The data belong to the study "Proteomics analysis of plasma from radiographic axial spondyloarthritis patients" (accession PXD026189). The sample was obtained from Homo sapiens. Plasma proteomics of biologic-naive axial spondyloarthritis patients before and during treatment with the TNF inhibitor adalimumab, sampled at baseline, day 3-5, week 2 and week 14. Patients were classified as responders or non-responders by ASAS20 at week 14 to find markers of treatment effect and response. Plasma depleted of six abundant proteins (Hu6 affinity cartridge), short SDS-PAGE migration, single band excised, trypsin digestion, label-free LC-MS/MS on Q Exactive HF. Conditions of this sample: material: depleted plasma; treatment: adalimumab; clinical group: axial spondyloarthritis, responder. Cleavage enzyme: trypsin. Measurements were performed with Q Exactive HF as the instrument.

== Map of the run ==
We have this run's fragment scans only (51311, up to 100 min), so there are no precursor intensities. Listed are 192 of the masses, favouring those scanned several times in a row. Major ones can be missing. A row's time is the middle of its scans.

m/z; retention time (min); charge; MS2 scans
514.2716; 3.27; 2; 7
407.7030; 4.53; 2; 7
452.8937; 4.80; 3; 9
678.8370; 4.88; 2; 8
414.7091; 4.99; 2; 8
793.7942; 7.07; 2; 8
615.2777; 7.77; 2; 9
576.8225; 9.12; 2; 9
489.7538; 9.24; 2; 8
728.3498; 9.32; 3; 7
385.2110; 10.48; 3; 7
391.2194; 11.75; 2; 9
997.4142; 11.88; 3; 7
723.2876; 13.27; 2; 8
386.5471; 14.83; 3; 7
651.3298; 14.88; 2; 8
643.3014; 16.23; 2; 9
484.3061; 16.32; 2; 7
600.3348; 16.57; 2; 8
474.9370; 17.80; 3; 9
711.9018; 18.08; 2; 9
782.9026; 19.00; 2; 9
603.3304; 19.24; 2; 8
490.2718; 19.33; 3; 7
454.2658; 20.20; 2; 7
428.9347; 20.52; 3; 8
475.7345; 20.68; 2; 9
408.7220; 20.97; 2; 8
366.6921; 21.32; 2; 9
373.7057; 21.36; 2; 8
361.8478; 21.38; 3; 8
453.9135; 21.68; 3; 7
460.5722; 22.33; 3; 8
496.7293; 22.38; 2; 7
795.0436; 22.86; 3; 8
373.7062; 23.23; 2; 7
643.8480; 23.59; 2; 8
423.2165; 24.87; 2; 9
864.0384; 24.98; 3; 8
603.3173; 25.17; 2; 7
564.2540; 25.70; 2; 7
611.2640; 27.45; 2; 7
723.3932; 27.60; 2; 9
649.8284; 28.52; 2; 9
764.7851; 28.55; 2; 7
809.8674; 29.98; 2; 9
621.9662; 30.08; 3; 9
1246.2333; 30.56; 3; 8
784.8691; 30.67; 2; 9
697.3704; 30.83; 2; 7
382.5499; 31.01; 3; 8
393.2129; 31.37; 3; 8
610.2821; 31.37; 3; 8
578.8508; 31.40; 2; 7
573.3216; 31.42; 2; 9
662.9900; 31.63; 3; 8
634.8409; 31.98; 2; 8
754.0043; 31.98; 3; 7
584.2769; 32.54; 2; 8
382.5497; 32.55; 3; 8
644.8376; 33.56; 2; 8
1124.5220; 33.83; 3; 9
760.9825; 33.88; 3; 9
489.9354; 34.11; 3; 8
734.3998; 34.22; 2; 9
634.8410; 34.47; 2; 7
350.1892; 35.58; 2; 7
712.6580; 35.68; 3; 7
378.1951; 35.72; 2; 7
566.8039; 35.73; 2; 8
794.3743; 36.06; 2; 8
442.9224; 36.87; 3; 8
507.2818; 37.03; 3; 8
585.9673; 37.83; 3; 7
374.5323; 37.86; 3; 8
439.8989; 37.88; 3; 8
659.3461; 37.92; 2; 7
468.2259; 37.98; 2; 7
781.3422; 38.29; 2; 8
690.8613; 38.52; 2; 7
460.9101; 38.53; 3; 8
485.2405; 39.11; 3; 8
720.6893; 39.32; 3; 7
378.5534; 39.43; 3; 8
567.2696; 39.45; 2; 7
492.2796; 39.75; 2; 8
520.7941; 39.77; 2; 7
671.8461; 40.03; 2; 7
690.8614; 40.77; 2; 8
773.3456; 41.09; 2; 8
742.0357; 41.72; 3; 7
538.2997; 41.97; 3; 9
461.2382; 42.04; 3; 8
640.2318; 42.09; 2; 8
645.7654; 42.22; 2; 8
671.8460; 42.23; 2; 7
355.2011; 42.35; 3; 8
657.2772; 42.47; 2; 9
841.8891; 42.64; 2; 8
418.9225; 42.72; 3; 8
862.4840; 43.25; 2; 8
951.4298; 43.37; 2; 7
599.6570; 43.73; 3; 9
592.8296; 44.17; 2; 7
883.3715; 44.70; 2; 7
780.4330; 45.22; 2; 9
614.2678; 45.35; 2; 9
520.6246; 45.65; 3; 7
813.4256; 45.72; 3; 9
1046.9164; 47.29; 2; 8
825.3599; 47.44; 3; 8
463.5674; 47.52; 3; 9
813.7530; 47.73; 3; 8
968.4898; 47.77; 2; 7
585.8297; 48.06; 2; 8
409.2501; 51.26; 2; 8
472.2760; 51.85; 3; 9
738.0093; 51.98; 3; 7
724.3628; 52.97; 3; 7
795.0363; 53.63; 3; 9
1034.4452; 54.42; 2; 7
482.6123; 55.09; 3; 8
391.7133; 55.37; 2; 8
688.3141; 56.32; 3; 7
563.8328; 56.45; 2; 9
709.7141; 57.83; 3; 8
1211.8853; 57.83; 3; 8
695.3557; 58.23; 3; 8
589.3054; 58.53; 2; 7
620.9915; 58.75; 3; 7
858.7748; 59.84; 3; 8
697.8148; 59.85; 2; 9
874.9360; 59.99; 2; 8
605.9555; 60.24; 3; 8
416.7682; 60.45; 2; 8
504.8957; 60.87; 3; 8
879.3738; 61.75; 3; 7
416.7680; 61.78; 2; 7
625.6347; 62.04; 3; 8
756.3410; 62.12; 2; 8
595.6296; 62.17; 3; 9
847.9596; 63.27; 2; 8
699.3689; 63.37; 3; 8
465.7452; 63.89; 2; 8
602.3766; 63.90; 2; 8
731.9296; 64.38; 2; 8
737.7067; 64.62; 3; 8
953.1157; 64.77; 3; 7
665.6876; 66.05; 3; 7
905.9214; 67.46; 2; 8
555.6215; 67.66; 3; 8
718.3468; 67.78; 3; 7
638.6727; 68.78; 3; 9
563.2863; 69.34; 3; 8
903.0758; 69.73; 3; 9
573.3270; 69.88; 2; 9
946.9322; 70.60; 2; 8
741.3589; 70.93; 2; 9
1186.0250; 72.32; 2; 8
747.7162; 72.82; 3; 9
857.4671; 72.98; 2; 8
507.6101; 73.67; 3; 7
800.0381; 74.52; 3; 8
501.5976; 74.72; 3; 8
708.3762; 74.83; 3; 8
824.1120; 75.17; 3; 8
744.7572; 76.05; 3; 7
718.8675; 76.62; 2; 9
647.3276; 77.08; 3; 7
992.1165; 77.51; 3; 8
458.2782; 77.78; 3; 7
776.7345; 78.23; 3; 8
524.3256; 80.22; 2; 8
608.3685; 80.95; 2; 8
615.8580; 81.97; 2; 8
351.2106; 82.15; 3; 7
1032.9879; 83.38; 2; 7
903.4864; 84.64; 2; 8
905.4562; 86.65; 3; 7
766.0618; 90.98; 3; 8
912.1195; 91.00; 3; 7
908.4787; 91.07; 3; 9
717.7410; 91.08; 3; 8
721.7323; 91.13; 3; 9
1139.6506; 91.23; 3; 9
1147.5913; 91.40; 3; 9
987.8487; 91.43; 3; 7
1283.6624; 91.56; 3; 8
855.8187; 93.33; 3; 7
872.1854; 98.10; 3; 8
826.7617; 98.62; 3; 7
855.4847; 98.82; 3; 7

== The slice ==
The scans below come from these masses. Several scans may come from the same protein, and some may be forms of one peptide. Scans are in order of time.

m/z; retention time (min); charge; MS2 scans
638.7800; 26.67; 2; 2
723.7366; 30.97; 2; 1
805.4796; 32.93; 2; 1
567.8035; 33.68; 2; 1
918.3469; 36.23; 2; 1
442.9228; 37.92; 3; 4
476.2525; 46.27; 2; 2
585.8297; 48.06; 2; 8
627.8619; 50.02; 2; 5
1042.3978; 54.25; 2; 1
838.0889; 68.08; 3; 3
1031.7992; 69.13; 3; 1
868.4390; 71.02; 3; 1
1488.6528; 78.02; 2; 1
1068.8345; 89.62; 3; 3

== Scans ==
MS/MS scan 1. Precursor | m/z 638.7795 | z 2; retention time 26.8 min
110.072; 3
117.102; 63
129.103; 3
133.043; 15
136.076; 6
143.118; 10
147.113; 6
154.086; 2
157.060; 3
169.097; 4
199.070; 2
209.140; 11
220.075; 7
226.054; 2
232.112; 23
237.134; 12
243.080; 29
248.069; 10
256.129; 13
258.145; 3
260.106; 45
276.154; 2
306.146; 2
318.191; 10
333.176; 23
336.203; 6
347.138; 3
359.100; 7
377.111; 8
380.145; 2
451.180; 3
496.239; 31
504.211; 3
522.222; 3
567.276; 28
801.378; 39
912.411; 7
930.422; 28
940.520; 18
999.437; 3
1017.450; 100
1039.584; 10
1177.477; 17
Plausible peptides:
1. VC[Carbamidomethyl]SQ[Deamidated]YAAYGEK (confidence 99%)
Protein: Vitamin D-binding protein (GC, P02774)
Assigned peaks:
110.072; 3 unassigned
117.102; 63 unassigned
129.103; 3 y1-H2O
133.043; 15 imm(C(cam))
136.076; 6 imm(Y)
143.118; 10 unassigned
147.113; 6 y1
154.086; 2 unassigned
157.060; 3 unassigned
169.097; 4 unassigned
199.070; 2 unassigned
209.140; 11 unassigned
220.075; 7 internal-C[Carbamidomethyl]S-CO
226.054; 2 unassigned
232.112; 23 a2
237.134; 12 unassigned
243.080; 29 unassigned
248.069; 10 internal-C[Carbamidomethyl]S
256.129; 13 unassigned
258.145; 3 y2-H2O
260.106; 45 b2
276.154; 2 y2
306.146; 2 internal-YAA
318.191; 10 unassigned
333.176; 23 y3
336.203; 6 unassigned
347.138; 3 b3
359.100; 7 internal-C[Carbamidomethyl]SQ[Deamidated]-H2O
377.111; 8 internal-C[Carbamidomethyl]SQ[Deamidated]
380.145; 2 internal-SQ[Deamidated]Y
451.180; 3 internal-SQ[Deamidated]YA
496.239; 31 y4
504.211; 3 unassigned
522.222; 3 unassigned
567.276; 28 y5
801.378; 39 y7
912.411; 7 y8-H2O
930.422; 28 y8
940.520; 18 unassigned
999.437; 3 y9-H2O
1017.450; 100 y9
1039.584; 10 unassigned
1177.477; 17 y10

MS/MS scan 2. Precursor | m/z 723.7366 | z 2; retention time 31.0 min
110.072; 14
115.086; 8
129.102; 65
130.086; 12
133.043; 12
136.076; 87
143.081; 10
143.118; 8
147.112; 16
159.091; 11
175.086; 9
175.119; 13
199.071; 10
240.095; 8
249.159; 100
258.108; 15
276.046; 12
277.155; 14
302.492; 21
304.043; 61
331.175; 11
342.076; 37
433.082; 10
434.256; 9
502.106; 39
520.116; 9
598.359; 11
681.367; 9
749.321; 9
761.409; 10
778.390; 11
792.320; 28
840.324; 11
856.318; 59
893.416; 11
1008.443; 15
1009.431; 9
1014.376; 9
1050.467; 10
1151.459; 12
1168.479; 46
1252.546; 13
Plausible peptides:
1. C[Pyro-carbamidomethyl]C[Carbamidomethyl]ESASEDC[Carbamidomethyl]M[Oxidation]AK (confidence 40%)
Protein: Vitamin D-binding protein (GC, P02774), if the peptide is right
Assigned peaks:
110.072; 14 unassigned
115.086; 8 unassigned
129.102; 65 y1-H2O
130.086; 12 y1-NH3
133.043; 12 imm(C(cam))
136.076; 87 unassigned
143.081; 10 unassigned
143.118; 8 unassigned
147.112; 16 y1
159.091; 11 unassigned
175.086; 9 unassigned
175.119; 13 unassigned
199.071; 10 unassigned
240.095; 8 unassigned
249.159; 100 unassigned
258.108; 15 unassigned
276.046; 12 a2
277.155; 14 unassigned
302.492; 21 unassigned
304.043; 61 b2
331.175; 11 unassigned
342.076; 37 unassigned
433.082; 10 b3
434.256; 9 unassigned
502.106; 39 b4-H2O
520.116; 9 b4
598.359; 11 unassigned
681.367; 9 unassigned
749.321; 9 unassigned
761.409; 10 unassigned
778.390; 11 unassigned
792.320; 28 y7-CH4SO
840.324; 11 unassigned
856.318; 59 y7
893.416; 11 unassigned
1008.443; 15 unassigned
1009.431; 9 unassigned
1014.376; 9 y9
1050.467; 10 unassigned
1151.459; 12 unassigned
1168.479; 46 unassigned
1252.546; 13 unassigned

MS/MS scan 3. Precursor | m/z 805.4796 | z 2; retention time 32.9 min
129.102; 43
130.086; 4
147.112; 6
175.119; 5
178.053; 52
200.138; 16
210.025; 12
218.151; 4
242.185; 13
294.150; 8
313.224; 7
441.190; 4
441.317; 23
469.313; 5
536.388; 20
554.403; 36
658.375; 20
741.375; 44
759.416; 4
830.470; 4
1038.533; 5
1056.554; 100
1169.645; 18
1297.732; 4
Plausible peptides: no peptide assigned

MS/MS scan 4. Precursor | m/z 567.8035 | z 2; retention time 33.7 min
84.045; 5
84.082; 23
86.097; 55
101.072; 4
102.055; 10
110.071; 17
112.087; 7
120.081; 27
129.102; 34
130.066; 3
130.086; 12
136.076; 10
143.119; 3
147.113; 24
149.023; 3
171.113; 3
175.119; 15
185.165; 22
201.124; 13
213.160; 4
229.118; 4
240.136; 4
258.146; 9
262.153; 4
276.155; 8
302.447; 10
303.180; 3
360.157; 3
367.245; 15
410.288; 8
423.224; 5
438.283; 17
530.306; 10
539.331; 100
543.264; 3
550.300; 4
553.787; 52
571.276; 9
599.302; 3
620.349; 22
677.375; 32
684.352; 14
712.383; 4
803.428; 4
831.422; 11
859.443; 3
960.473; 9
Plausible peptides: none found

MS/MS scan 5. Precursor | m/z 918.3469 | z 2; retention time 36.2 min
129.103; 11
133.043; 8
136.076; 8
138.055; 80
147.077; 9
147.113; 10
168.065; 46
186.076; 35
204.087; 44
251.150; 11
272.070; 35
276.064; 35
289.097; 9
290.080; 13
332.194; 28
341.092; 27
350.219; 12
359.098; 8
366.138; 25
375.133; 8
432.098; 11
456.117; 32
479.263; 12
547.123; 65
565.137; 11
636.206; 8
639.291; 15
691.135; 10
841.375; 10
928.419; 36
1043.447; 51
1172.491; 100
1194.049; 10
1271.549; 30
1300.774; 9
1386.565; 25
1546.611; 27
Plausible peptides:
1. EC[Carbamidomethyl]C[Carbamidomethyl]DVEDSTTC[Carbamidomethyl]FNAK (confidence 99%)
Protein: Vitamin D-binding protein (GC, P02774)
Assigned peaks:
129.103; 11 y1-H2O
133.043; 8 imm(C(cam))
136.076; 8 unassigned
138.055; 80 unassigned
147.077; 9 unassigned
147.113; 10 y1
168.065; 46 unassigned
186.076; 35 unassigned
204.087; 44 unassigned
251.150; 11 unassigned
272.070; 35 b2-H2O
276.064; 35 internal-C[Carbamidomethyl]D
289.097; 9 unassigned
290.080; 13 b2
332.194; 28 y3
341.092; 27 unassigned
350.219; 12 unassigned
359.098; 8 unassigned
366.138; 25 unassigned
375.133; 8 internal-C[Carbamidomethyl]DV
432.098; 11 b3-H2O
456.117; 32 unassigned
479.263; 12 y4
547.123; 65 b4-H2O
565.137; 11 b4
636.206; 8 unassigned
639.291; 15 y5
691.135; 10 unassigned
841.375; 10 y7
928.419; 36 y8
1043.447; 51 y9
1172.491; 100 y10
1194.049; 10 unassigned
1271.549; 30 y11
1300.774; 9 unassigned
1386.565; 25 unassigned
1546.611; 27 y13

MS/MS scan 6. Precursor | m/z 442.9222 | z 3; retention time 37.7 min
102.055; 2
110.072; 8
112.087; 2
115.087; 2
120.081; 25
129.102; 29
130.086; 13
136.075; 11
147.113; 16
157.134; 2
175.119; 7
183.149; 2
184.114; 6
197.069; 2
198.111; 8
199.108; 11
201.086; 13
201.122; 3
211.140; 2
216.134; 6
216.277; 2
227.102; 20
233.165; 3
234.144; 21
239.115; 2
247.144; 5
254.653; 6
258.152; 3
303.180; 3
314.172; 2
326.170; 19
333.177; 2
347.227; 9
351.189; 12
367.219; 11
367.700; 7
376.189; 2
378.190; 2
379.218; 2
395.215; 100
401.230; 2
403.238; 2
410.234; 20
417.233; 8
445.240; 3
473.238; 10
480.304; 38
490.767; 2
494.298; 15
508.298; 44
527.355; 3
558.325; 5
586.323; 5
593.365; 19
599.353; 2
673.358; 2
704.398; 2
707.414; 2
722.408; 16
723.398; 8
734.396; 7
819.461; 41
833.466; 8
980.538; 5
Plausible peptides:
1. RTHLPEVFLSK (confidence 99%)
Protein: Vitamin D-binding protein (GC, P02774)
Assigned peaks:
102.055; 2 imm(E)
110.072; 8 imm(H)
112.087; 2 imm(R-NH3)
115.087; 2 unassigned
120.081; 25 imm(F)
129.102; 29 y1-H2O
130.086; 13 y1-NH3
136.075; 11 unassigned
147.113; 16 y1
157.134; 2 unassigned
175.119; 7 unassigned
183.149; 2 unassigned
184.114; 6 unassigned
197.069; 2 unassigned
198.111; 8 b3²⁺
199.108; 11 internal-PE-CO
201.086; 13 unassigned
201.122; 3 internal-LS
211.140; 2 unassigned
216.134; 6 y2-H2O
216.277; 2 unassigned
227.102; 20 internal-PE
233.165; 3 unassigned
234.144; 21 y2
239.115; 2 internal-TH
247.144; 5 internal-VF
254.653; 6 b4²⁺
258.152; 3 b2
303.180; 3 b5²⁺
314.172; 2 unassigned
326.170; 19 internal-PEV
333.177; 2 unassigned
347.227; 9 y3
351.189; 12 unassigned
367.219; 11 a3
367.700; 7 b6²⁺
376.189; 2 internal-EVF
378.190; 2 b3-NH3
379.218; 2 unassigned
395.215; 100 b3
401.230; 2 y7-H2O²⁺
403.238; 2 unassigned
410.234; 20 y7²⁺
417.233; 8 b7²⁺
445.240; 3 unassigned
473.238; 10 internal-PEVF
480.304; 38 a4
490.767; 2 b8²⁺
494.298; 15 y4
508.298; 44 b4
527.355; 3 unassigned
558.325; 5 unassigned
586.323; 5 internal-PEVFL
593.365; 19 y5
599.353; 2 unassigned
673.358; 2 internal-PEVFLS
704.398; 2 y6-H2O
707.414; 2 unassigned
722.408; 16 y6
723.398; 8 unassigned
734.396; 7 b6
819.461; 41 y7
833.466; 8 b7
980.538; 5 b8

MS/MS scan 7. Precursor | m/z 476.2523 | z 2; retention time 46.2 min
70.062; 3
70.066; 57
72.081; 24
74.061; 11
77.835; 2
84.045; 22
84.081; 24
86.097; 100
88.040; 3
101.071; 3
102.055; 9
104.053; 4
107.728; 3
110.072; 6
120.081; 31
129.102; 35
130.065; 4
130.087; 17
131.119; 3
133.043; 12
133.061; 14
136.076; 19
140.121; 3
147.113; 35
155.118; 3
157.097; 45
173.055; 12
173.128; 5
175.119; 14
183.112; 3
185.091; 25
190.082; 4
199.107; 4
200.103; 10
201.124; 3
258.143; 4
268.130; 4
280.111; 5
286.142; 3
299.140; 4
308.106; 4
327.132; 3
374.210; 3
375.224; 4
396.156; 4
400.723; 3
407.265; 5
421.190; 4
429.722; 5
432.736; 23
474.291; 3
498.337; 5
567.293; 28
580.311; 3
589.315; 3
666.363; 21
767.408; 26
Plausible peptides:
1. SPTVC[Carbamidomethyl]FLK (confidence 99%)
Protein: Vitamin D-binding protein (GC, P02774)
Assigned peaks:
70.062; 3 unassigned
70.066; 57 imm(P)
72.081; 24 imm(V)
74.061; 11 imm(T)
77.835; 2 unassigned
84.045; 22 unassigned
84.081; 24 imm(K-NH3)
86.097; 100 imm(L/I)
88.040; 3 unassigned
101.071; 3 unassigned
102.055; 9 unassigned
104.053; 4 unassigned
107.728; 3 unassigned
110.072; 6 unassigned
120.081; 31 imm(F)
129.102; 35 y1-H2O
130.065; 4 unassigned
130.087; 17 y1-NH3
131.119; 3 unassigned
133.043; 12 imm(C(cam))
133.061; 14 unassigned
136.076; 19 unassigned
140.121; 3 unassigned
147.113; 35 y1
155.118; 3 unassigned
157.097; 45 a2
173.055; 12 unassigned
173.128; 5 internal-TV-CO
175.119; 14 unassigned
183.112; 3 internal-TV-H2O
185.091; 25 b2
190.082; 4 unassigned
199.107; 4 internal-PT
200.103; 10 unassigned
201.124; 3 internal-TV
258.143; 4 a3
268.130; 4 b3-H2O
280.111; 5 internal-C[Carbamidomethyl]F-CO
286.142; 3 b3
299.140; 4 unassigned
308.106; 4 internal-C[Carbamidomethyl]F
327.132; 3 unassigned
374.210; 3 unassigned
375.224; 4 unassigned
396.156; 4 unassigned
400.723; 3 unassigned
407.265; 5 y3
421.190; 4 internal-C[Carbamidomethyl]FL
429.722; 5 unassigned
432.736; 23 y7²⁺
474.291; 3 unassigned
498.337; 5 unassigned
567.293; 28 y4
580.311; 3 unassigned
589.315; 3 unassigned
666.363; 21 y5
767.408; 26 y6

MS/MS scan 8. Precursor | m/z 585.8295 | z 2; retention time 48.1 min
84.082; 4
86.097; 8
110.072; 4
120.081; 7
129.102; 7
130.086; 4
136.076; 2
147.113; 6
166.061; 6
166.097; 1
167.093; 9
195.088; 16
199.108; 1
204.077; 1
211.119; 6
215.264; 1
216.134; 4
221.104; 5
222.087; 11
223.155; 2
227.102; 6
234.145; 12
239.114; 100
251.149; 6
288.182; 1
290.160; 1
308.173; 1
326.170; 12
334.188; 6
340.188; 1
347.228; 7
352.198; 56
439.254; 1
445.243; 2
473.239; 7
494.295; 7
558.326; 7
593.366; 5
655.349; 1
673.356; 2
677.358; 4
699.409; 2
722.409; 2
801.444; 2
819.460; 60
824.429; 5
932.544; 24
Compared with scan 6, this peptide measures about 156.10 Da lighter. Shared peaks include that scan's y1, y2, y3, y4, y5, y6 and y7. Shifted by that mass: scan 6's b3 to 239.114 (b2 here), b4 to 352.198 (b3 here), b7 to 677.358 (b6 here), b8 to 824.429 (b7 here).
Plausible peptides:
1. THLPEVFLSK (confidence 99%)
Protein: Vitamin D-binding protein (GC, P02774)
Assigned peaks:
84.082; 4 imm(K-NH3)
86.097; 8 imm(L/I)
110.072; 4 imm(H)
120.081; 7 imm(F)
129.102; 7 y1-H2O
130.086; 4 y1-NH3
136.076; 2 unassigned
147.113; 6 y1
166.061; 6 unassigned
166.097; 1 unassigned
167.093; 9 unassigned
195.088; 16 unassigned
199.108; 1 internal-PE-CO
204.077; 1 unassigned
211.119; 6 a2
215.264; 1 unassigned
216.134; 4 y2-H2O
221.104; 5 b2-H2O
222.087; 11 unassigned
223.155; 2 internal-HL-CO
227.102; 6 internal-PE
234.145; 12 y2
239.114; 100 b2
251.149; 6 internal-HL
288.182; 1 y5-H2O²⁺
290.160; 1 unassigned
308.173; 1 unassigned
326.170; 12 internal-PEV
334.188; 6 b3-H2O
340.188; 1 internal-LPE
347.228; 7 y3
352.198; 56 b3
439.254; 1 internal-LPEV
445.243; 2 unassigned
473.239; 7 internal-PEVF
494.295; 7 y4
558.326; 7 unassigned
593.366; 5 y5
655.349; 1 unassigned
673.356; 2 internal-PEVFLS
677.358; 4 b6
699.409; 2 unassigned
722.409; 2 y6
801.444; 2 y7-H2O
819.460; 60 y7
824.429; 5 b7
932.544; 24 y8

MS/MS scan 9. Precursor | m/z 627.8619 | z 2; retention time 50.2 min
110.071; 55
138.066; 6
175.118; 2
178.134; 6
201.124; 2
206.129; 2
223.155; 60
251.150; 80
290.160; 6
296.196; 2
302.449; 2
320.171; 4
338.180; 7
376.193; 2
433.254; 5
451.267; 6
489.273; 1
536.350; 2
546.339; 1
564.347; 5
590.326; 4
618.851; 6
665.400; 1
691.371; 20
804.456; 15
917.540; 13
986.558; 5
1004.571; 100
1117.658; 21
Plausible peptides:
1. HLSLLTTLSNR (confidence 99%)
Protein: Vitamin D-binding protein (GC, P02774)
Assigned peaks:
110.071; 55 imm(H)
138.066; 6 unassigned
175.118; 2 y1
178.134; 6 unassigned
201.124; 2 internal-LS
206.129; 2 unassigned
223.155; 60 a2
251.150; 80 b2
290.160; 6 unassigned
296.196; 2 unassigned
302.449; 2 unassigned
320.171; 4 b3-H2O
338.180; 7 b3
376.193; 2 y3
433.254; 5 b4-H2O
451.267; 6 b4
489.273; 1 y4
536.350; 2 unassigned
546.339; 1 b5-H2O
564.347; 5 b5
590.326; 4 y5
618.851; 6 p-H2O²⁺
665.400; 1 b6
691.371; 20 y6
804.456; 15 y7
917.540; 13 y8
986.558; 5 y9-H2O
1004.571; 100 y9
1117.658; 21 y10

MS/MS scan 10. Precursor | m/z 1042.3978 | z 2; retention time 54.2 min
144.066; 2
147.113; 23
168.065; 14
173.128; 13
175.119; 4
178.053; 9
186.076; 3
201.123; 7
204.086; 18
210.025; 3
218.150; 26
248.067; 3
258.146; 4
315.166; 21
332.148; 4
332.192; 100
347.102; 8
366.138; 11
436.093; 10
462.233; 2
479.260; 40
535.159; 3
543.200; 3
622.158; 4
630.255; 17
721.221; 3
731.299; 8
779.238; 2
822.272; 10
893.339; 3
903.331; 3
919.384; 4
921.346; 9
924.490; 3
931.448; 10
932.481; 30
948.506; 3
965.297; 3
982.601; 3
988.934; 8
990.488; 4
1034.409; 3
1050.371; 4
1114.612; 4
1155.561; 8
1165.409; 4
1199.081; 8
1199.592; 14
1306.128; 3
Against scan 5, this peptide measures about 248.10 Da heavier. The peaks in common include that scan's y1, y3 and y4.
Plausible peptides:
1. SLGEC[Carbamidomethyl]C[Carbamidomethyl]DVEDSTTC[Trioxidation]FNAK (confidence 90%)
Protein: Vitamin D-binding protein (GC, P02774)
Assigned peaks:
144.066; 2 unassigned
147.113; 23 y1
168.065; 14 unassigned
173.128; 13 a2
175.119; 4 unassigned
178.053; 9 unassigned
186.076; 3 unassigned
201.123; 7 b2
204.086; 18 unassigned
210.025; 3 unassigned
218.150; 26 y2
248.067; 3 unassigned
258.146; 4 b3
315.166; 21 y3-NH3
332.148; 4 unassigned
332.192; 100 y3
347.102; 8 internal-GEC[Carbamidomethyl]
366.138; 11 unassigned
436.093; 10 internal-C[Carbamidomethyl]C[Carbamidomethyl]D
462.233; 2 y4-NH3
479.260; 40 y4
535.159; 3 unassigned
543.200; 3 unassigned
622.158; 4 unassigned
630.255; 17 y5
721.221; 3 unassigned
731.299; 8 y6
779.238; 2 unassigned
822.272; 10 b7
893.339; 3 unassigned
903.331; 3 b8-H2O
919.384; 4 y8
921.346; 9 b8
924.490; 3 unassigned
931.448; 10 unassigned
932.481; 30 unassigned
948.506; 3 unassigned
965.297; 3 unassigned
982.601; 3 unassigned
988.934; 8 unassigned
990.488; 4 unassigned
1034.409; 3 y9
1050.371; 4 b9
1114.612; 4 unassigned
1155.561; 8 unassigned
1165.409; 4 b10
1199.081; 8 unassigned
1199.592; 14 unassigned
1306.128; 3 unassigned

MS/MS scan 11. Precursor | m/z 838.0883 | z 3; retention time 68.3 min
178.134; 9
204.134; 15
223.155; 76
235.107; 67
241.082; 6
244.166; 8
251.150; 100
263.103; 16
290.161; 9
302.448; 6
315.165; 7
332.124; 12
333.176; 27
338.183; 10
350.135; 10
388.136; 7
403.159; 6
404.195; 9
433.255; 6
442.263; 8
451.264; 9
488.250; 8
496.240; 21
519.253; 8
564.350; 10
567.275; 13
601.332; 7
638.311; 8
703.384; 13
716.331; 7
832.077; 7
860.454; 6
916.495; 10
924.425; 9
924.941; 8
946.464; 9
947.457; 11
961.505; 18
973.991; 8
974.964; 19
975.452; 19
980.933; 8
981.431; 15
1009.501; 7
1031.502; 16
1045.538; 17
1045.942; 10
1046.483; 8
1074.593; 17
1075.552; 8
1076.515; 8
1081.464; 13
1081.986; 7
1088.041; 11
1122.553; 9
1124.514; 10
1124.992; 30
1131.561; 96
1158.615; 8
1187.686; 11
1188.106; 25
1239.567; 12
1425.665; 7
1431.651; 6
Relative to scan 1, this peptide measures about 1235.70 Da heavier. Recurring here: scan 1's y3, y4 and y5.
Plausible peptides:
1. HLSLLTTLSN[Deamidated]RVC[Carbamidomethyl]SQYAAYGEK (confidence 70%)
2. HLSLLTTLSNRVC[Carbamidomethyl]SQ[Deamidated]YAAYGEK (confidence 25%)
These differ only in where the modification sits.
Protein: Vitamin D-binding protein (GC, P02774)
Assigned peaks for the first candidate:
178.134; 9 unassigned
204.134; 15 unassigned
223.155; 76 a2
235.107; 67 internal-YA
241.082; 6 unassigned
244.166; 8 unassigned
251.150; 100 b2
263.103; 16 unassigned
290.161; 9 unassigned
302.448; 6 unassigned
315.165; 7 y3-H2O
332.124; 12 internal-YGE-H2O
333.176; 27 y3
338.183; 10 b3
350.135; 10 internal-YGE
388.136; 7 unassigned
403.159; 6 unassigned
404.195; 9 unassigned
433.255; 6 b4-H2O
442.263; 8 unassigned
451.264; 9 b4
488.250; 8 unassigned
496.240; 21 y4
519.253; 8 unassigned
564.350; 10 b5
567.275; 13 y5
601.332; 7 unassigned
638.311; 8 y6
703.384; 13 unassigned
716.331; 7 y12²⁺
832.077; 7 p-H2O³⁺
860.454; 6 unassigned
916.495; 10 unassigned
924.425; 9 y16²⁺
924.941; 8 unassigned
946.464; 9 unassigned
947.457; 11 unassigned
961.505; 18 unassigned
973.991; 8 unassigned
974.964; 19 y17²⁺
975.452; 19 unassigned
980.933; 8 unassigned
981.431; 15 unassigned
1009.501; 7 unassigned
1031.502; 16 y18²⁺
1045.538; 17 unassigned
1045.942; 10 unassigned
1046.483; 8 unassigned
1074.593; 17 unassigned
1075.552; 8 unassigned
1076.515; 8 unassigned
1081.464; 13 unassigned
1081.986; 7 unassigned
1088.041; 11 y19²⁺
1122.553; 9 y20-H2O²⁺
1124.514; 10 unassigned
1124.992; 30 unassigned
1131.561; 96 y20²⁺
1158.615; 8 unassigned
1187.686; 11 unassigned
1188.106; 25 y21²⁺
1239.567; 12 unassigned
1425.665; 7 unassigned
1431.651; 6 y12

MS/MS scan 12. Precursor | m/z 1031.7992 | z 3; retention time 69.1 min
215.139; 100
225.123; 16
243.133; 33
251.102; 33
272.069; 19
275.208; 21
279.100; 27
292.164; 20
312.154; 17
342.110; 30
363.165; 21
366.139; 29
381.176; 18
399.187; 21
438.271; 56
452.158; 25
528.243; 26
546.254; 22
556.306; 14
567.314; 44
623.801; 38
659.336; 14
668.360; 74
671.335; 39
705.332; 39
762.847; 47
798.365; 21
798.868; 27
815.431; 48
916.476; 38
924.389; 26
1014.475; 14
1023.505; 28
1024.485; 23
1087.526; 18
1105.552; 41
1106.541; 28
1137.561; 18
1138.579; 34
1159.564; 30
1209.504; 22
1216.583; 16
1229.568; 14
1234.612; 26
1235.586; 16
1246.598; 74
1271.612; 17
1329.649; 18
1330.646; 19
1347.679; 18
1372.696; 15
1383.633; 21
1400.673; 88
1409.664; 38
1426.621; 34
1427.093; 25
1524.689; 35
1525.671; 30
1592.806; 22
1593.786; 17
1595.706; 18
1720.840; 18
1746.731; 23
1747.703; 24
Plausible peptides:
1. ELSSFIDKGQELC[Trioxidation]ADYSENTFTEYKK (confidence 90%)
Protein: Vitamin D-binding protein (GC, P02774)
Assigned peaks:
215.139; 100 a2
225.123; 16 b2-H2O
243.133; 33 b2
251.102; 33 internal-YS
272.069; 19 unassigned
275.208; 21 y2
279.100; 27 internal-DY
292.164; 20 internal-YK
312.154; 17 b3-H2O
342.110; 30 unassigned
363.165; 21 internal-NTF
366.139; 29 unassigned
381.176; 18 unassigned
399.187; 21 b4-H2O
438.271; 56 y3
452.158; 25 unassigned
528.243; 26 unassigned
546.254; 22 b5-H2O
556.306; 14 unassigned
567.314; 44 y4
623.801; 38 y10²⁺
659.336; 14 b6-H2O
668.360; 74 y5
671.335; 39 unassigned
705.332; 39 y11²⁺
762.847; 47 y12²⁺
798.365; 21 y13²⁺
798.868; 27 y13²⁺ M+1
815.431; 48 y6
916.476; 38 y7
924.389; 26 unassigned
1014.475; 14 unassigned
1023.505; 28 unassigned
1024.485; 23 unassigned
1087.526; 18 unassigned
1105.552; 41 b10
1106.541; 28 unassigned
1137.561; 18 unassigned
1138.579; 34 unassigned
1159.564; 30 y9
1209.504; 22 unassigned
1216.583; 16 b11-H2O
1229.568; 14 y10-NH3
1234.612; 26 unassigned
1235.586; 16 unassigned
1246.598; 74 y10
1271.612; 17 unassigned
1329.649; 18 unassigned
1330.646; 19 b12-NH3
1347.679; 18 b12
1372.696; 15 unassigned
1383.633; 21 unassigned
1400.673; 88 unassigned
1409.664; 38 y11
1426.621; 34 unassigned
1427.093; 25 unassigned
1524.689; 35 y12
1525.671; 30 unassigned
1592.806; 22 unassigned
1593.786; 17 unassigned
1595.706; 18 unassigned
1720.840; 18 unassigned
1746.731; 23 y14
1747.703; 24 unassigned

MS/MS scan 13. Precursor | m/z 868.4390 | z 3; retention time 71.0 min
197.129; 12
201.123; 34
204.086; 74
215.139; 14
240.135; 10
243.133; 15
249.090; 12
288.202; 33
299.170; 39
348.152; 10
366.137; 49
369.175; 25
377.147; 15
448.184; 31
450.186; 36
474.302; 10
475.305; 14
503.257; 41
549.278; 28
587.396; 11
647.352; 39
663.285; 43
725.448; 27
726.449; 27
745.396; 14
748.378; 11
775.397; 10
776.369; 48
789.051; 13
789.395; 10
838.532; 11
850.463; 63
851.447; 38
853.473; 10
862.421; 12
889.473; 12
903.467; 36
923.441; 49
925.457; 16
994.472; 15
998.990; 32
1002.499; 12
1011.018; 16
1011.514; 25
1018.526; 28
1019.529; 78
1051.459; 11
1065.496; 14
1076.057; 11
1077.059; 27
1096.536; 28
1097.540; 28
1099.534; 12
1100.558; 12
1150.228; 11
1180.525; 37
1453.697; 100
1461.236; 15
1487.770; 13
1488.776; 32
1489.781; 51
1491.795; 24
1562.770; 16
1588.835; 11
Plausible peptides:
1. IEELERM[Oxidation]AHEGALTGVTTDQKEK via the M+2 peak (confidence 15%)
2. TQHSKTLERFC[Carbamidomethyl]SVMPANSGLALR (confidence 10%)
The fragments do not clearly separate these candidates.
Protein: Titin (TTN, Q8WZ42), if the peptide is right
Assigned peaks for the first candidate:
197.129; 12 unassigned
201.123; 34 unassigned
204.086; 74 unassigned
215.139; 14 a2
240.135; 10 unassigned
243.133; 15 b2
249.090; 12 unassigned
288.202; 33 unassigned
299.170; 39 unassigned
348.152; 10 unassigned
366.137; 49 unassigned
369.175; 25 unassigned
377.147; 15 unassigned
448.184; 31 unassigned
450.186; 36 unassigned
474.302; 10 unassigned
475.305; 14 unassigned
503.257; 41 y9²⁺
549.278; 28 unassigned
587.396; 11 unassigned
647.352; 39 unassigned
663.285; 43 unassigned
725.448; 27 unassigned
726.449; 27 unassigned
745.396; 14 unassigned
748.378; 11 y6
775.397; 10 unassigned
776.369; 48 unassigned
789.051; 13 unassigned
789.395; 10 unassigned
838.532; 11 unassigned
850.463; 63 unassigned
851.447; 38 unassigned
853.473; 10 unassigned
862.421; 12 unassigned
889.473; 12 unassigned
903.467; 36 unassigned
923.441; 49 unassigned
925.457; 16 unassigned
994.472; 15 unassigned
998.990; 32 unassigned
1002.499; 12 unassigned
1011.018; 16 unassigned
1011.514; 25 unassigned
1018.526; 28 unassigned
1019.529; 78 unassigned
1051.459; 11 unassigned
1065.496; 14 unassigned
1076.057; 11 unassigned
1077.059; 27 unassigned
1096.536; 28 unassigned
1097.540; 28 unassigned
1099.534; 12 b20²⁺
1100.558; 12 unassigned
1150.228; 11 unassigned
1180.525; 37 unassigned
1453.697; 100 unassigned
1461.236; 15 unassigned
1487.770; 13 unassigned
1488.776; 32 unassigned
1489.781; 51 unassigned
1491.795; 24 unassigned
1562.770; 16 unassigned
1588.835; 11 unassigned

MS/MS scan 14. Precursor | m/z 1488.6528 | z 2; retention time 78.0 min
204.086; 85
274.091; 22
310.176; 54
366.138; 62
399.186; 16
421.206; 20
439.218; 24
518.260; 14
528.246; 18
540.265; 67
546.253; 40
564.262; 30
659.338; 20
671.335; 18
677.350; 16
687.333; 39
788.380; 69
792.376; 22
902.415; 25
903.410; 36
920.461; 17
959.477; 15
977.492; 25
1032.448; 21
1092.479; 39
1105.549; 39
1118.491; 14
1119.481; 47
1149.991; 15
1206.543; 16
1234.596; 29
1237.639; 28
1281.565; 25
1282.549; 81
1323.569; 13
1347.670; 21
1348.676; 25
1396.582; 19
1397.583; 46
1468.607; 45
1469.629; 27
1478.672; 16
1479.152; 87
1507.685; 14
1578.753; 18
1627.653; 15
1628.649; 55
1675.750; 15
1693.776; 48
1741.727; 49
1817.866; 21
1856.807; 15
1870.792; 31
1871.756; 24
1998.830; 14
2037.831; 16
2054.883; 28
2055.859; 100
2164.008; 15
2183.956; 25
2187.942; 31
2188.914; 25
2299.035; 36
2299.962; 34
Plausible peptides:
1. ELSSFIDKGQELC[Carbamidomethyl]ADYSEN[Deamidated]TFTEYK via the M+1 peak (confidence 90%)
Protein: Vitamin D-binding protein (GC, P02774)
Assigned peaks:
204.086; 85 unassigned
274.091; 22 unassigned
310.176; 54 y2
366.138; 62 unassigned
399.186; 16 b4-H2O
421.206; 20 y3-H2O
439.218; 24 y3
518.260; 14 unassigned
528.246; 18 unassigned
540.265; 67 y4
546.253; 40 b5-H2O
564.262; 30 b5
659.338; 20 b6-H2O
671.335; 18 unassigned
677.350; 16 b6
687.333; 39 y5
788.380; 69 y6
792.376; 22 b7
902.415; 25 unassigned
903.410; 36 y7
920.461; 17 b8
959.477; 15 b9-H2O
977.492; 25 b9
1032.448; 21 y8
1092.479; 39 y18²⁺
1105.549; 39 b10
1118.491; 14 unassigned
1119.481; 47 y9
1149.991; 15 y19²⁺
1206.543; 16 y20²⁺
1234.596; 29 b11
1237.639; 28 unassigned
1281.565; 25 unassigned
1282.549; 81 y10
1323.569; 13 y22²⁺
1347.670; 21 b12
1348.676; 25 b12 M+1
1396.582; 19 unassigned
1397.583; 46 y11
1468.607; 45 y12
1469.629; 27 unassigned
1478.672; 16 unassigned
1479.152; 87 p-H2O²⁺
1507.685; 14 unassigned
1578.753; 18 b14
1627.653; 15 unassigned
1628.649; 55 y13
1675.750; 15 b15-H2O
1693.776; 48 b15
1741.727; 49 y14
1817.866; 21 unassigned
1856.807; 15 unassigned
1870.792; 31 y15
1871.756; 24 unassigned
1998.830; 14 y16
2037.831; 16 y17-H2O
2054.883; 28 b18-H2O
2055.859; 100 y17
2164.008; 15 unassigned
2183.956; 25 y18
2187.942; 31 b19
2188.914; 25 unassigned
2299.035; 36 unassigned
2299.962; 34 unassigned

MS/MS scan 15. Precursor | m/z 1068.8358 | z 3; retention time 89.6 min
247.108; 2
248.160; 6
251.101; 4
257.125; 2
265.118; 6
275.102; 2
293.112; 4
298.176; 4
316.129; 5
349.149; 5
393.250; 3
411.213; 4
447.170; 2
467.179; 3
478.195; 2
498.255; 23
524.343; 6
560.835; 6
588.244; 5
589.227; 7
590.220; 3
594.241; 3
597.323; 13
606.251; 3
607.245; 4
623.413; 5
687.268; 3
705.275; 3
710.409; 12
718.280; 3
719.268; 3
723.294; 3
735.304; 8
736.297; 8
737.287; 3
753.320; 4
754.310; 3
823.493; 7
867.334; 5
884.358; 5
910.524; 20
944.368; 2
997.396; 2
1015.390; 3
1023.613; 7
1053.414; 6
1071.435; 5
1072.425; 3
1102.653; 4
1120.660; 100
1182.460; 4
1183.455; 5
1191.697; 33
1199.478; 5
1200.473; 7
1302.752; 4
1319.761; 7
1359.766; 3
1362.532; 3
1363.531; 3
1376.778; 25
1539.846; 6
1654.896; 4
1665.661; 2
Plausible peptides: no confident match

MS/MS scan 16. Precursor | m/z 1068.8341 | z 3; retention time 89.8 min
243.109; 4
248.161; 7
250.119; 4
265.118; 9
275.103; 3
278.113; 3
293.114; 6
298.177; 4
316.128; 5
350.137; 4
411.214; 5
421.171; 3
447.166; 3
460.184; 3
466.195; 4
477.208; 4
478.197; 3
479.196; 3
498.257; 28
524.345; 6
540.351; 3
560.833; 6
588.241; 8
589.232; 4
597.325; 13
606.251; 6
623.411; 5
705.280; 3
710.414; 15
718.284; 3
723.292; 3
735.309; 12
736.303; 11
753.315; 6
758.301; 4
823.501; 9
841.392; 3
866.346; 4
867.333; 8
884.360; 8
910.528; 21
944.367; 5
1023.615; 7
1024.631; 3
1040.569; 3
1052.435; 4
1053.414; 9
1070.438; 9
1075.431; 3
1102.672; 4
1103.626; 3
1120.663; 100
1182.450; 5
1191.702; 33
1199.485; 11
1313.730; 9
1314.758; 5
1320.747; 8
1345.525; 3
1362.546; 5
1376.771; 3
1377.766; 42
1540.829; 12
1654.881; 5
Plausible peptides:
1. EYANQFMWEYSTNYGQ[Deamidated]APLSLLVSYTK (confidence 99%)
Protein: Vitamin D-binding protein (GC, P02774)
Assigned peaks:
243.109; 4 internal-NQ
248.161; 7 y2
250.119; 4 internal-NY-CO
265.118; 9 a2
275.103; 3 b2-H2O
278.113; 3 internal-NY
293.114; 6 b2
298.177; 4 internal-PLS
316.128; 5 internal-WE
350.137; 4 internal-YGQ[Deamidated]
411.214; 5 unassigned
421.171; 3 internal-YGQ[Deamidated]A
447.166; 3 unassigned
460.184; 3 b4-H2O
466.195; 4 internal-YSTN
477.208; 4 internal-YANQ
478.197; 3 b4
479.196; 3 internal-WEY
498.257; 28 y4
524.345; 6 internal-PLSLL
540.351; 3 unassigned
560.833; 6 y10²⁺
588.241; 8 b5-H2O
589.232; 4 b5-NH3
597.325; 13 y5
606.251; 6 b5
623.411; 5 internal-PLSLLV
705.280; 3 unassigned
710.414; 15 y6
718.284; 3 unassigned
723.292; 3 unassigned
735.309; 12 b6-H2O
736.303; 11 b6-NH3
753.315; 6 b6
758.301; 4 unassigned
823.501; 9 y7
841.392; 3 unassigned
866.346; 4 b7-H2O
867.333; 8 b7-NH3
884.360; 8 b7
910.528; 21 y8
944.367; 5 unassigned
1023.615; 7 y9
1024.631; 3 unassigned
1040.569; 3 unassigned
1052.435; 4 b8-H2O
1053.414; 9 b8-NH3
1070.438; 9 b8
1075.431; 3 unassigned
1102.672; 4 unassigned
1103.626; 3 y10-NH3
1120.663; 100 y10
1182.450; 5 b9-NH3
1191.702; 33 y11
1199.485; 11 b9
1313.730; 9 unassigned
1314.758; 5 unassigned
1320.747; 8 y12
1345.525; 3 b10-NH3
1362.546; 5 b10
1376.771; 3 unassigned
1377.766; 42 y13
1540.829; 12 y14
1654.881; 5 y15

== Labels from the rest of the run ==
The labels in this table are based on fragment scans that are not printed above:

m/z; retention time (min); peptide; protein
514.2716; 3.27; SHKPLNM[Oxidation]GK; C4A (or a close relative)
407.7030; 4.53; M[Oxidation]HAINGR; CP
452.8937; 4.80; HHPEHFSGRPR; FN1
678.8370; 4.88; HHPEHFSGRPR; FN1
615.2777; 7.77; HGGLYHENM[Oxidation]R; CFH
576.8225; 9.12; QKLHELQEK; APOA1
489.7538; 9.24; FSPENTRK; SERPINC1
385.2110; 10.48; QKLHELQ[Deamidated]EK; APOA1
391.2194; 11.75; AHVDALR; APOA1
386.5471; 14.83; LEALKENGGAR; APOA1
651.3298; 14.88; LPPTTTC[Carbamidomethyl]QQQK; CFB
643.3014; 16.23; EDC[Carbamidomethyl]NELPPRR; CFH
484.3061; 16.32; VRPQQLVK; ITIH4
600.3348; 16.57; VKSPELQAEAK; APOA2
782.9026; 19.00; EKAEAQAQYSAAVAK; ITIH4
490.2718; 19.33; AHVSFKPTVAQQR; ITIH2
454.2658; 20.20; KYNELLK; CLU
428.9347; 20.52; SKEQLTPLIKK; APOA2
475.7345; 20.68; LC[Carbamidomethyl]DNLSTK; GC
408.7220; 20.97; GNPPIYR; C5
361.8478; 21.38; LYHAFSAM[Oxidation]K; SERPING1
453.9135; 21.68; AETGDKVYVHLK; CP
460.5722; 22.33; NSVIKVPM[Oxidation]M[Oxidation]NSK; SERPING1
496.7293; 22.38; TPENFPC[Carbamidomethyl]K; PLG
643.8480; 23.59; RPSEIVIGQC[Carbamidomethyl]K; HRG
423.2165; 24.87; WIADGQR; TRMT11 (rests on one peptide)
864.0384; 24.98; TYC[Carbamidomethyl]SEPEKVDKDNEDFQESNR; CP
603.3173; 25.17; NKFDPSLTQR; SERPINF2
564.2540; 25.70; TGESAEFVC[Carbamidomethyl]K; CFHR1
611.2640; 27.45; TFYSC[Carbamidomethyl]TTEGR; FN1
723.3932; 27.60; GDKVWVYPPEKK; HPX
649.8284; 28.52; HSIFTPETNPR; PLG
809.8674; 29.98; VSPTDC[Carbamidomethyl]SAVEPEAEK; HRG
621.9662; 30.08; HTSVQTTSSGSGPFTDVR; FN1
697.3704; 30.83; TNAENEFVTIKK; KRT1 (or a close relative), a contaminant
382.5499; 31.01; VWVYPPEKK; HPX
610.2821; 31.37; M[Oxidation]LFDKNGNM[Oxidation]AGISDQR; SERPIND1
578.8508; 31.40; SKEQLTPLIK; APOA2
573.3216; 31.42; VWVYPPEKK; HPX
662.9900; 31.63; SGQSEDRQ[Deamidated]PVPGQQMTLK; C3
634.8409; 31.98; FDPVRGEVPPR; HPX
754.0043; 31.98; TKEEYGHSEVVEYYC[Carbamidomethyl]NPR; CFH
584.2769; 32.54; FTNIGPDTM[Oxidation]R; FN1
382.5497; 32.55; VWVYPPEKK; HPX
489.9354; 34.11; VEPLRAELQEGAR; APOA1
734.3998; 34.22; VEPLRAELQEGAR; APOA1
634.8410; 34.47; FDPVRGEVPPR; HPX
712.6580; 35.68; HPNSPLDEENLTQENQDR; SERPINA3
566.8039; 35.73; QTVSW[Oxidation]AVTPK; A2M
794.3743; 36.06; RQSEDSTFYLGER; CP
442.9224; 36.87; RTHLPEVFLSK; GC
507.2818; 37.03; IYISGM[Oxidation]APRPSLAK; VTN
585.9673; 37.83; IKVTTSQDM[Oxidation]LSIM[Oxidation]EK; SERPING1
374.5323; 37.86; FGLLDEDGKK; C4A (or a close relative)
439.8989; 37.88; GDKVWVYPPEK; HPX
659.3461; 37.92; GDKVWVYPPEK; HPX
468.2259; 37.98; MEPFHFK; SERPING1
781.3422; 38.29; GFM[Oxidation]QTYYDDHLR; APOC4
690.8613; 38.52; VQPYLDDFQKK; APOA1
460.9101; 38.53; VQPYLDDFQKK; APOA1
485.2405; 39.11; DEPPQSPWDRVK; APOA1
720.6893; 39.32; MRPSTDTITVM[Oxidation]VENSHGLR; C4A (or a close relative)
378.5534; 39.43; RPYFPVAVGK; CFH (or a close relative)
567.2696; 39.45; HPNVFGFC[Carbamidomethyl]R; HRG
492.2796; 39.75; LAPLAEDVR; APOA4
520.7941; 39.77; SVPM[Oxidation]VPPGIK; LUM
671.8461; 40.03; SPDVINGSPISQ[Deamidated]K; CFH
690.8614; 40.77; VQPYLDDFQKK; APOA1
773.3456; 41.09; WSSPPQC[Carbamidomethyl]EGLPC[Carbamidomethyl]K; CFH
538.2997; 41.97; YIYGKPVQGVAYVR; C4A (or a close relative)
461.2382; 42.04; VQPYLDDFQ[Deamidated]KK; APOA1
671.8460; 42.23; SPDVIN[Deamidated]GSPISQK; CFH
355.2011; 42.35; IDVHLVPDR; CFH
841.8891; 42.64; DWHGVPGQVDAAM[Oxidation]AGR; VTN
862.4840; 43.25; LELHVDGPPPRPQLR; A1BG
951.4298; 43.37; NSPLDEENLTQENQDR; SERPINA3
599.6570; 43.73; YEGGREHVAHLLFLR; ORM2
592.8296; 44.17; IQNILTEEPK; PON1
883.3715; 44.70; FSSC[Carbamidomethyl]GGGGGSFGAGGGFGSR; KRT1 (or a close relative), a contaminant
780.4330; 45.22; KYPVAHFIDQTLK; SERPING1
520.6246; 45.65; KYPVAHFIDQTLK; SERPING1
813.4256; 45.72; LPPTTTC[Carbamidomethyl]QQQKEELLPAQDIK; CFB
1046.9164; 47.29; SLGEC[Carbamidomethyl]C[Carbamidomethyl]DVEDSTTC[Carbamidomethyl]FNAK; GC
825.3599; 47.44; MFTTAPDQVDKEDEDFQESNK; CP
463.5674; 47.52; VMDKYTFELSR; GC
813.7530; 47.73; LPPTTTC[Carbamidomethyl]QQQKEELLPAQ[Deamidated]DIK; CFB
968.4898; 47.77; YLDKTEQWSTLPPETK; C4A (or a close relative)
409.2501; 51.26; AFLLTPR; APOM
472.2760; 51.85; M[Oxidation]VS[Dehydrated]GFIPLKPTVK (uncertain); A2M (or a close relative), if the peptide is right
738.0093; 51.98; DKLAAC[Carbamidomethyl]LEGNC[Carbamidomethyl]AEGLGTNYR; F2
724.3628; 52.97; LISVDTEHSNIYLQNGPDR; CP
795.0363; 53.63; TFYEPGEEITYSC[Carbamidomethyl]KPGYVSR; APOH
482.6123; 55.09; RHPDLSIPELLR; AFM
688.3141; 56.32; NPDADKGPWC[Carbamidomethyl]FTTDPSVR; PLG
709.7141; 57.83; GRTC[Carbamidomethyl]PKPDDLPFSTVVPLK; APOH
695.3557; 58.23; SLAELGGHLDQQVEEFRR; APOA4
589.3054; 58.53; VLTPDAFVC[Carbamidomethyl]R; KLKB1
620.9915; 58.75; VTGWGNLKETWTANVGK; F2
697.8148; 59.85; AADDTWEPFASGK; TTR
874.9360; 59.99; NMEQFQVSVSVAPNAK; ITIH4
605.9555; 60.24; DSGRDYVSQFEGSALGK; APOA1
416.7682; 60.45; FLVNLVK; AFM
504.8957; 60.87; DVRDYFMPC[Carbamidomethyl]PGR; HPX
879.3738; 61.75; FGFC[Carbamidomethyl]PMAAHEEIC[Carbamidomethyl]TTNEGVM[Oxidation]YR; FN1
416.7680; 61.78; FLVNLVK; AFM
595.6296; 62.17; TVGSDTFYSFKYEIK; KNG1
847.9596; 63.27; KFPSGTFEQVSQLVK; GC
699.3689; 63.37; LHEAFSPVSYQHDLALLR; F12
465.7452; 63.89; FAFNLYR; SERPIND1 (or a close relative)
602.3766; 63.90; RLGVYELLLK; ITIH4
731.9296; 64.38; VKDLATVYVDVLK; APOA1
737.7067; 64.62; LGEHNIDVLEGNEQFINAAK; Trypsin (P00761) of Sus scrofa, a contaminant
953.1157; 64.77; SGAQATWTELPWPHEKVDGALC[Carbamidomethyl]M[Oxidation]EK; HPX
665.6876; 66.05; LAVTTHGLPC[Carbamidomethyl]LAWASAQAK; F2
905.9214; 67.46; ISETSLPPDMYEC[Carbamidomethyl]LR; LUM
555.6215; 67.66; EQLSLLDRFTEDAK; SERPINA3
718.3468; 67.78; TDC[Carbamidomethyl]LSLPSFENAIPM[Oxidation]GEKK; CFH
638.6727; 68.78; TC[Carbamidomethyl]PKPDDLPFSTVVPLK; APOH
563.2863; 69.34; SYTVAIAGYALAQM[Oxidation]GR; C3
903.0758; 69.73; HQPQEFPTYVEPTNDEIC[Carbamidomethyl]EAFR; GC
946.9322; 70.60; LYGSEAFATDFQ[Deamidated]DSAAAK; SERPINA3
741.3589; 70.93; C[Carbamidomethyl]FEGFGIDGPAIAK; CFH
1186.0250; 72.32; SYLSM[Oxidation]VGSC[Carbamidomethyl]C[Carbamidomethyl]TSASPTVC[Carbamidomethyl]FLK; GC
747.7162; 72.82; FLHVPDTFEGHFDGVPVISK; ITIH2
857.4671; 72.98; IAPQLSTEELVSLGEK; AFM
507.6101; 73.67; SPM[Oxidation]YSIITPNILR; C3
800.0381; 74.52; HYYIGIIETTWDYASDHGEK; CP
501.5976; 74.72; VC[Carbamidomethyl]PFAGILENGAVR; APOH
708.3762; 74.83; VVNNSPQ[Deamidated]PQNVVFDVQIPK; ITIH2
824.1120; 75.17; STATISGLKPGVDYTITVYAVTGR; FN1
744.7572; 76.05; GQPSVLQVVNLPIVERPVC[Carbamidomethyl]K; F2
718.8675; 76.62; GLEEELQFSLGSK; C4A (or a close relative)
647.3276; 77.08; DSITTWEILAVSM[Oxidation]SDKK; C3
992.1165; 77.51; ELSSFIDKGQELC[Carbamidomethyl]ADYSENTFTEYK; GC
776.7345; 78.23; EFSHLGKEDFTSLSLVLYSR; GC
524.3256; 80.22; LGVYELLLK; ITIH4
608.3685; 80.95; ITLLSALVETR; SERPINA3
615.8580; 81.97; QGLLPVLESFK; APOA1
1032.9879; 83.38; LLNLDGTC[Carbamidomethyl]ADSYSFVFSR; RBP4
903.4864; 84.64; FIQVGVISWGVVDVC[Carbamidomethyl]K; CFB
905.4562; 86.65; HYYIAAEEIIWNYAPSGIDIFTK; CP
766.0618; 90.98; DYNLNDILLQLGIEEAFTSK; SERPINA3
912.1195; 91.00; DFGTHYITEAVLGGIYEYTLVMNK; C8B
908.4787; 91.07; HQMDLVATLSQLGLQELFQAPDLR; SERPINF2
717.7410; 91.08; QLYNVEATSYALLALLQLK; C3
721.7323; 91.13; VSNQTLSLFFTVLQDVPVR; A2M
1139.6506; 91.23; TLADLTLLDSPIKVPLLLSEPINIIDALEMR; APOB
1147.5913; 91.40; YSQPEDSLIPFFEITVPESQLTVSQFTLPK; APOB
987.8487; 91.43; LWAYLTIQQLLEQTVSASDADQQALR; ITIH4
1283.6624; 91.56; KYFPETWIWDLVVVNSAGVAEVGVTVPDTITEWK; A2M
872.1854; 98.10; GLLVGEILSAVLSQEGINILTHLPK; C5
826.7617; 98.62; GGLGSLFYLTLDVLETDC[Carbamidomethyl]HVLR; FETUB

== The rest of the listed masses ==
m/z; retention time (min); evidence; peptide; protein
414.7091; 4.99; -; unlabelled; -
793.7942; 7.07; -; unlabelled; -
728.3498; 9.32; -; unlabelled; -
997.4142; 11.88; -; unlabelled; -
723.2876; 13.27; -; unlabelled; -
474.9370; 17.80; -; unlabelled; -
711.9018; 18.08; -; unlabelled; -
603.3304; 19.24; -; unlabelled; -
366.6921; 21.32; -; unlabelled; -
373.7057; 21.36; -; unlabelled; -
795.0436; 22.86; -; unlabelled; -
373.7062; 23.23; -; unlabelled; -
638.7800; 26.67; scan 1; VC[Carbamidomethyl]SQ[Deamidated]YAAYGEK; GC
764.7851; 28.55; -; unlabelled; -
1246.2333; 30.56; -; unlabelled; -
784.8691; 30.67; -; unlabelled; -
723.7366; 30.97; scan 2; C[Pyro-carbamidomethyl]C[Carbamidomethyl]ESASEDC[Carbamidomethyl]M[Oxidation]AK (only a guess); GC, if the peptide is right
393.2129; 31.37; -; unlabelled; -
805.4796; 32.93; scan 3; unlabelled; -
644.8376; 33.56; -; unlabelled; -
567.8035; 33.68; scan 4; unlabelled; -
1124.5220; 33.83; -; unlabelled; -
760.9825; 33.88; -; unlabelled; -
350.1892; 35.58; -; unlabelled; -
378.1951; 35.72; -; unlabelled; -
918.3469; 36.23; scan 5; EC[Carbamidomethyl]C[Carbamidomethyl]DVEDSTTC[Carbamidomethyl]FNAK; GC
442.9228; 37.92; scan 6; RTHLPEVFLSK; GC
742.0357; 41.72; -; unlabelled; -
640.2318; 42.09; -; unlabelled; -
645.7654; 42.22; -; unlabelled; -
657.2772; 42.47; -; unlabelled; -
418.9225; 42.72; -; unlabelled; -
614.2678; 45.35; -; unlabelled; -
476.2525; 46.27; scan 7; SPTVC[Carbamidomethyl]FLK; GC
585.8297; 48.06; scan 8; THLPEVFLSK; GC
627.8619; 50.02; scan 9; HLSLLTTLSNR; GC
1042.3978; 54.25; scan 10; SLGEC[Carbamidomethyl]C[Carbamidomethyl]DVEDSTTC[Trioxidation]FNAK; GC
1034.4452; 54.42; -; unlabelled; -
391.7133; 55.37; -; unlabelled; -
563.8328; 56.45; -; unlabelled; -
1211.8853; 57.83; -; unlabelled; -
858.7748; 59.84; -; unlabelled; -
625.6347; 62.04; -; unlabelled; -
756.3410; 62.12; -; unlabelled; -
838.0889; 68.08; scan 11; HLSLLTTLSN[Deamidated]RVC[Carbamidomethyl]SQYAAYGEK (site uncertain); GC
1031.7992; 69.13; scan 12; ELSSFIDKGQELC[Trioxidation]ADYSENTFTEYKK; GC
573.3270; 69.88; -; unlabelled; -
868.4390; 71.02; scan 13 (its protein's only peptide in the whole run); IEELERM[Oxidation]AHEGALTGVTTDQKEK via the M+2 peak (only a guess); TTN, if the peptide is right (rests on one peptide)
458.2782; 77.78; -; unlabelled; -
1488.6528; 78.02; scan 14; ELSSFIDKGQELC[Carbamidomethyl]ADYSEN[Deamidated]TFTEYK via the M+1 peak; GC
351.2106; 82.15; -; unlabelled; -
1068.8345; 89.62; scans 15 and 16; EYANQFMWEYSTNYGQ[Deamidated]APLSLLVSYTK; GC
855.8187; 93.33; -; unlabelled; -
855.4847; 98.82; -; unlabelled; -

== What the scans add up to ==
- Scans 1, 5, 6, 7, 8, 9, 10, 11, 12, 14 and 16: 11 peptides of Vitamin D-binding protein (GC, P02774). These scans cover residues 154-180, 194-201, 208-229, 353-363, 371-388 and 395-420 of its 474 residues. Scan 2 may belong here too.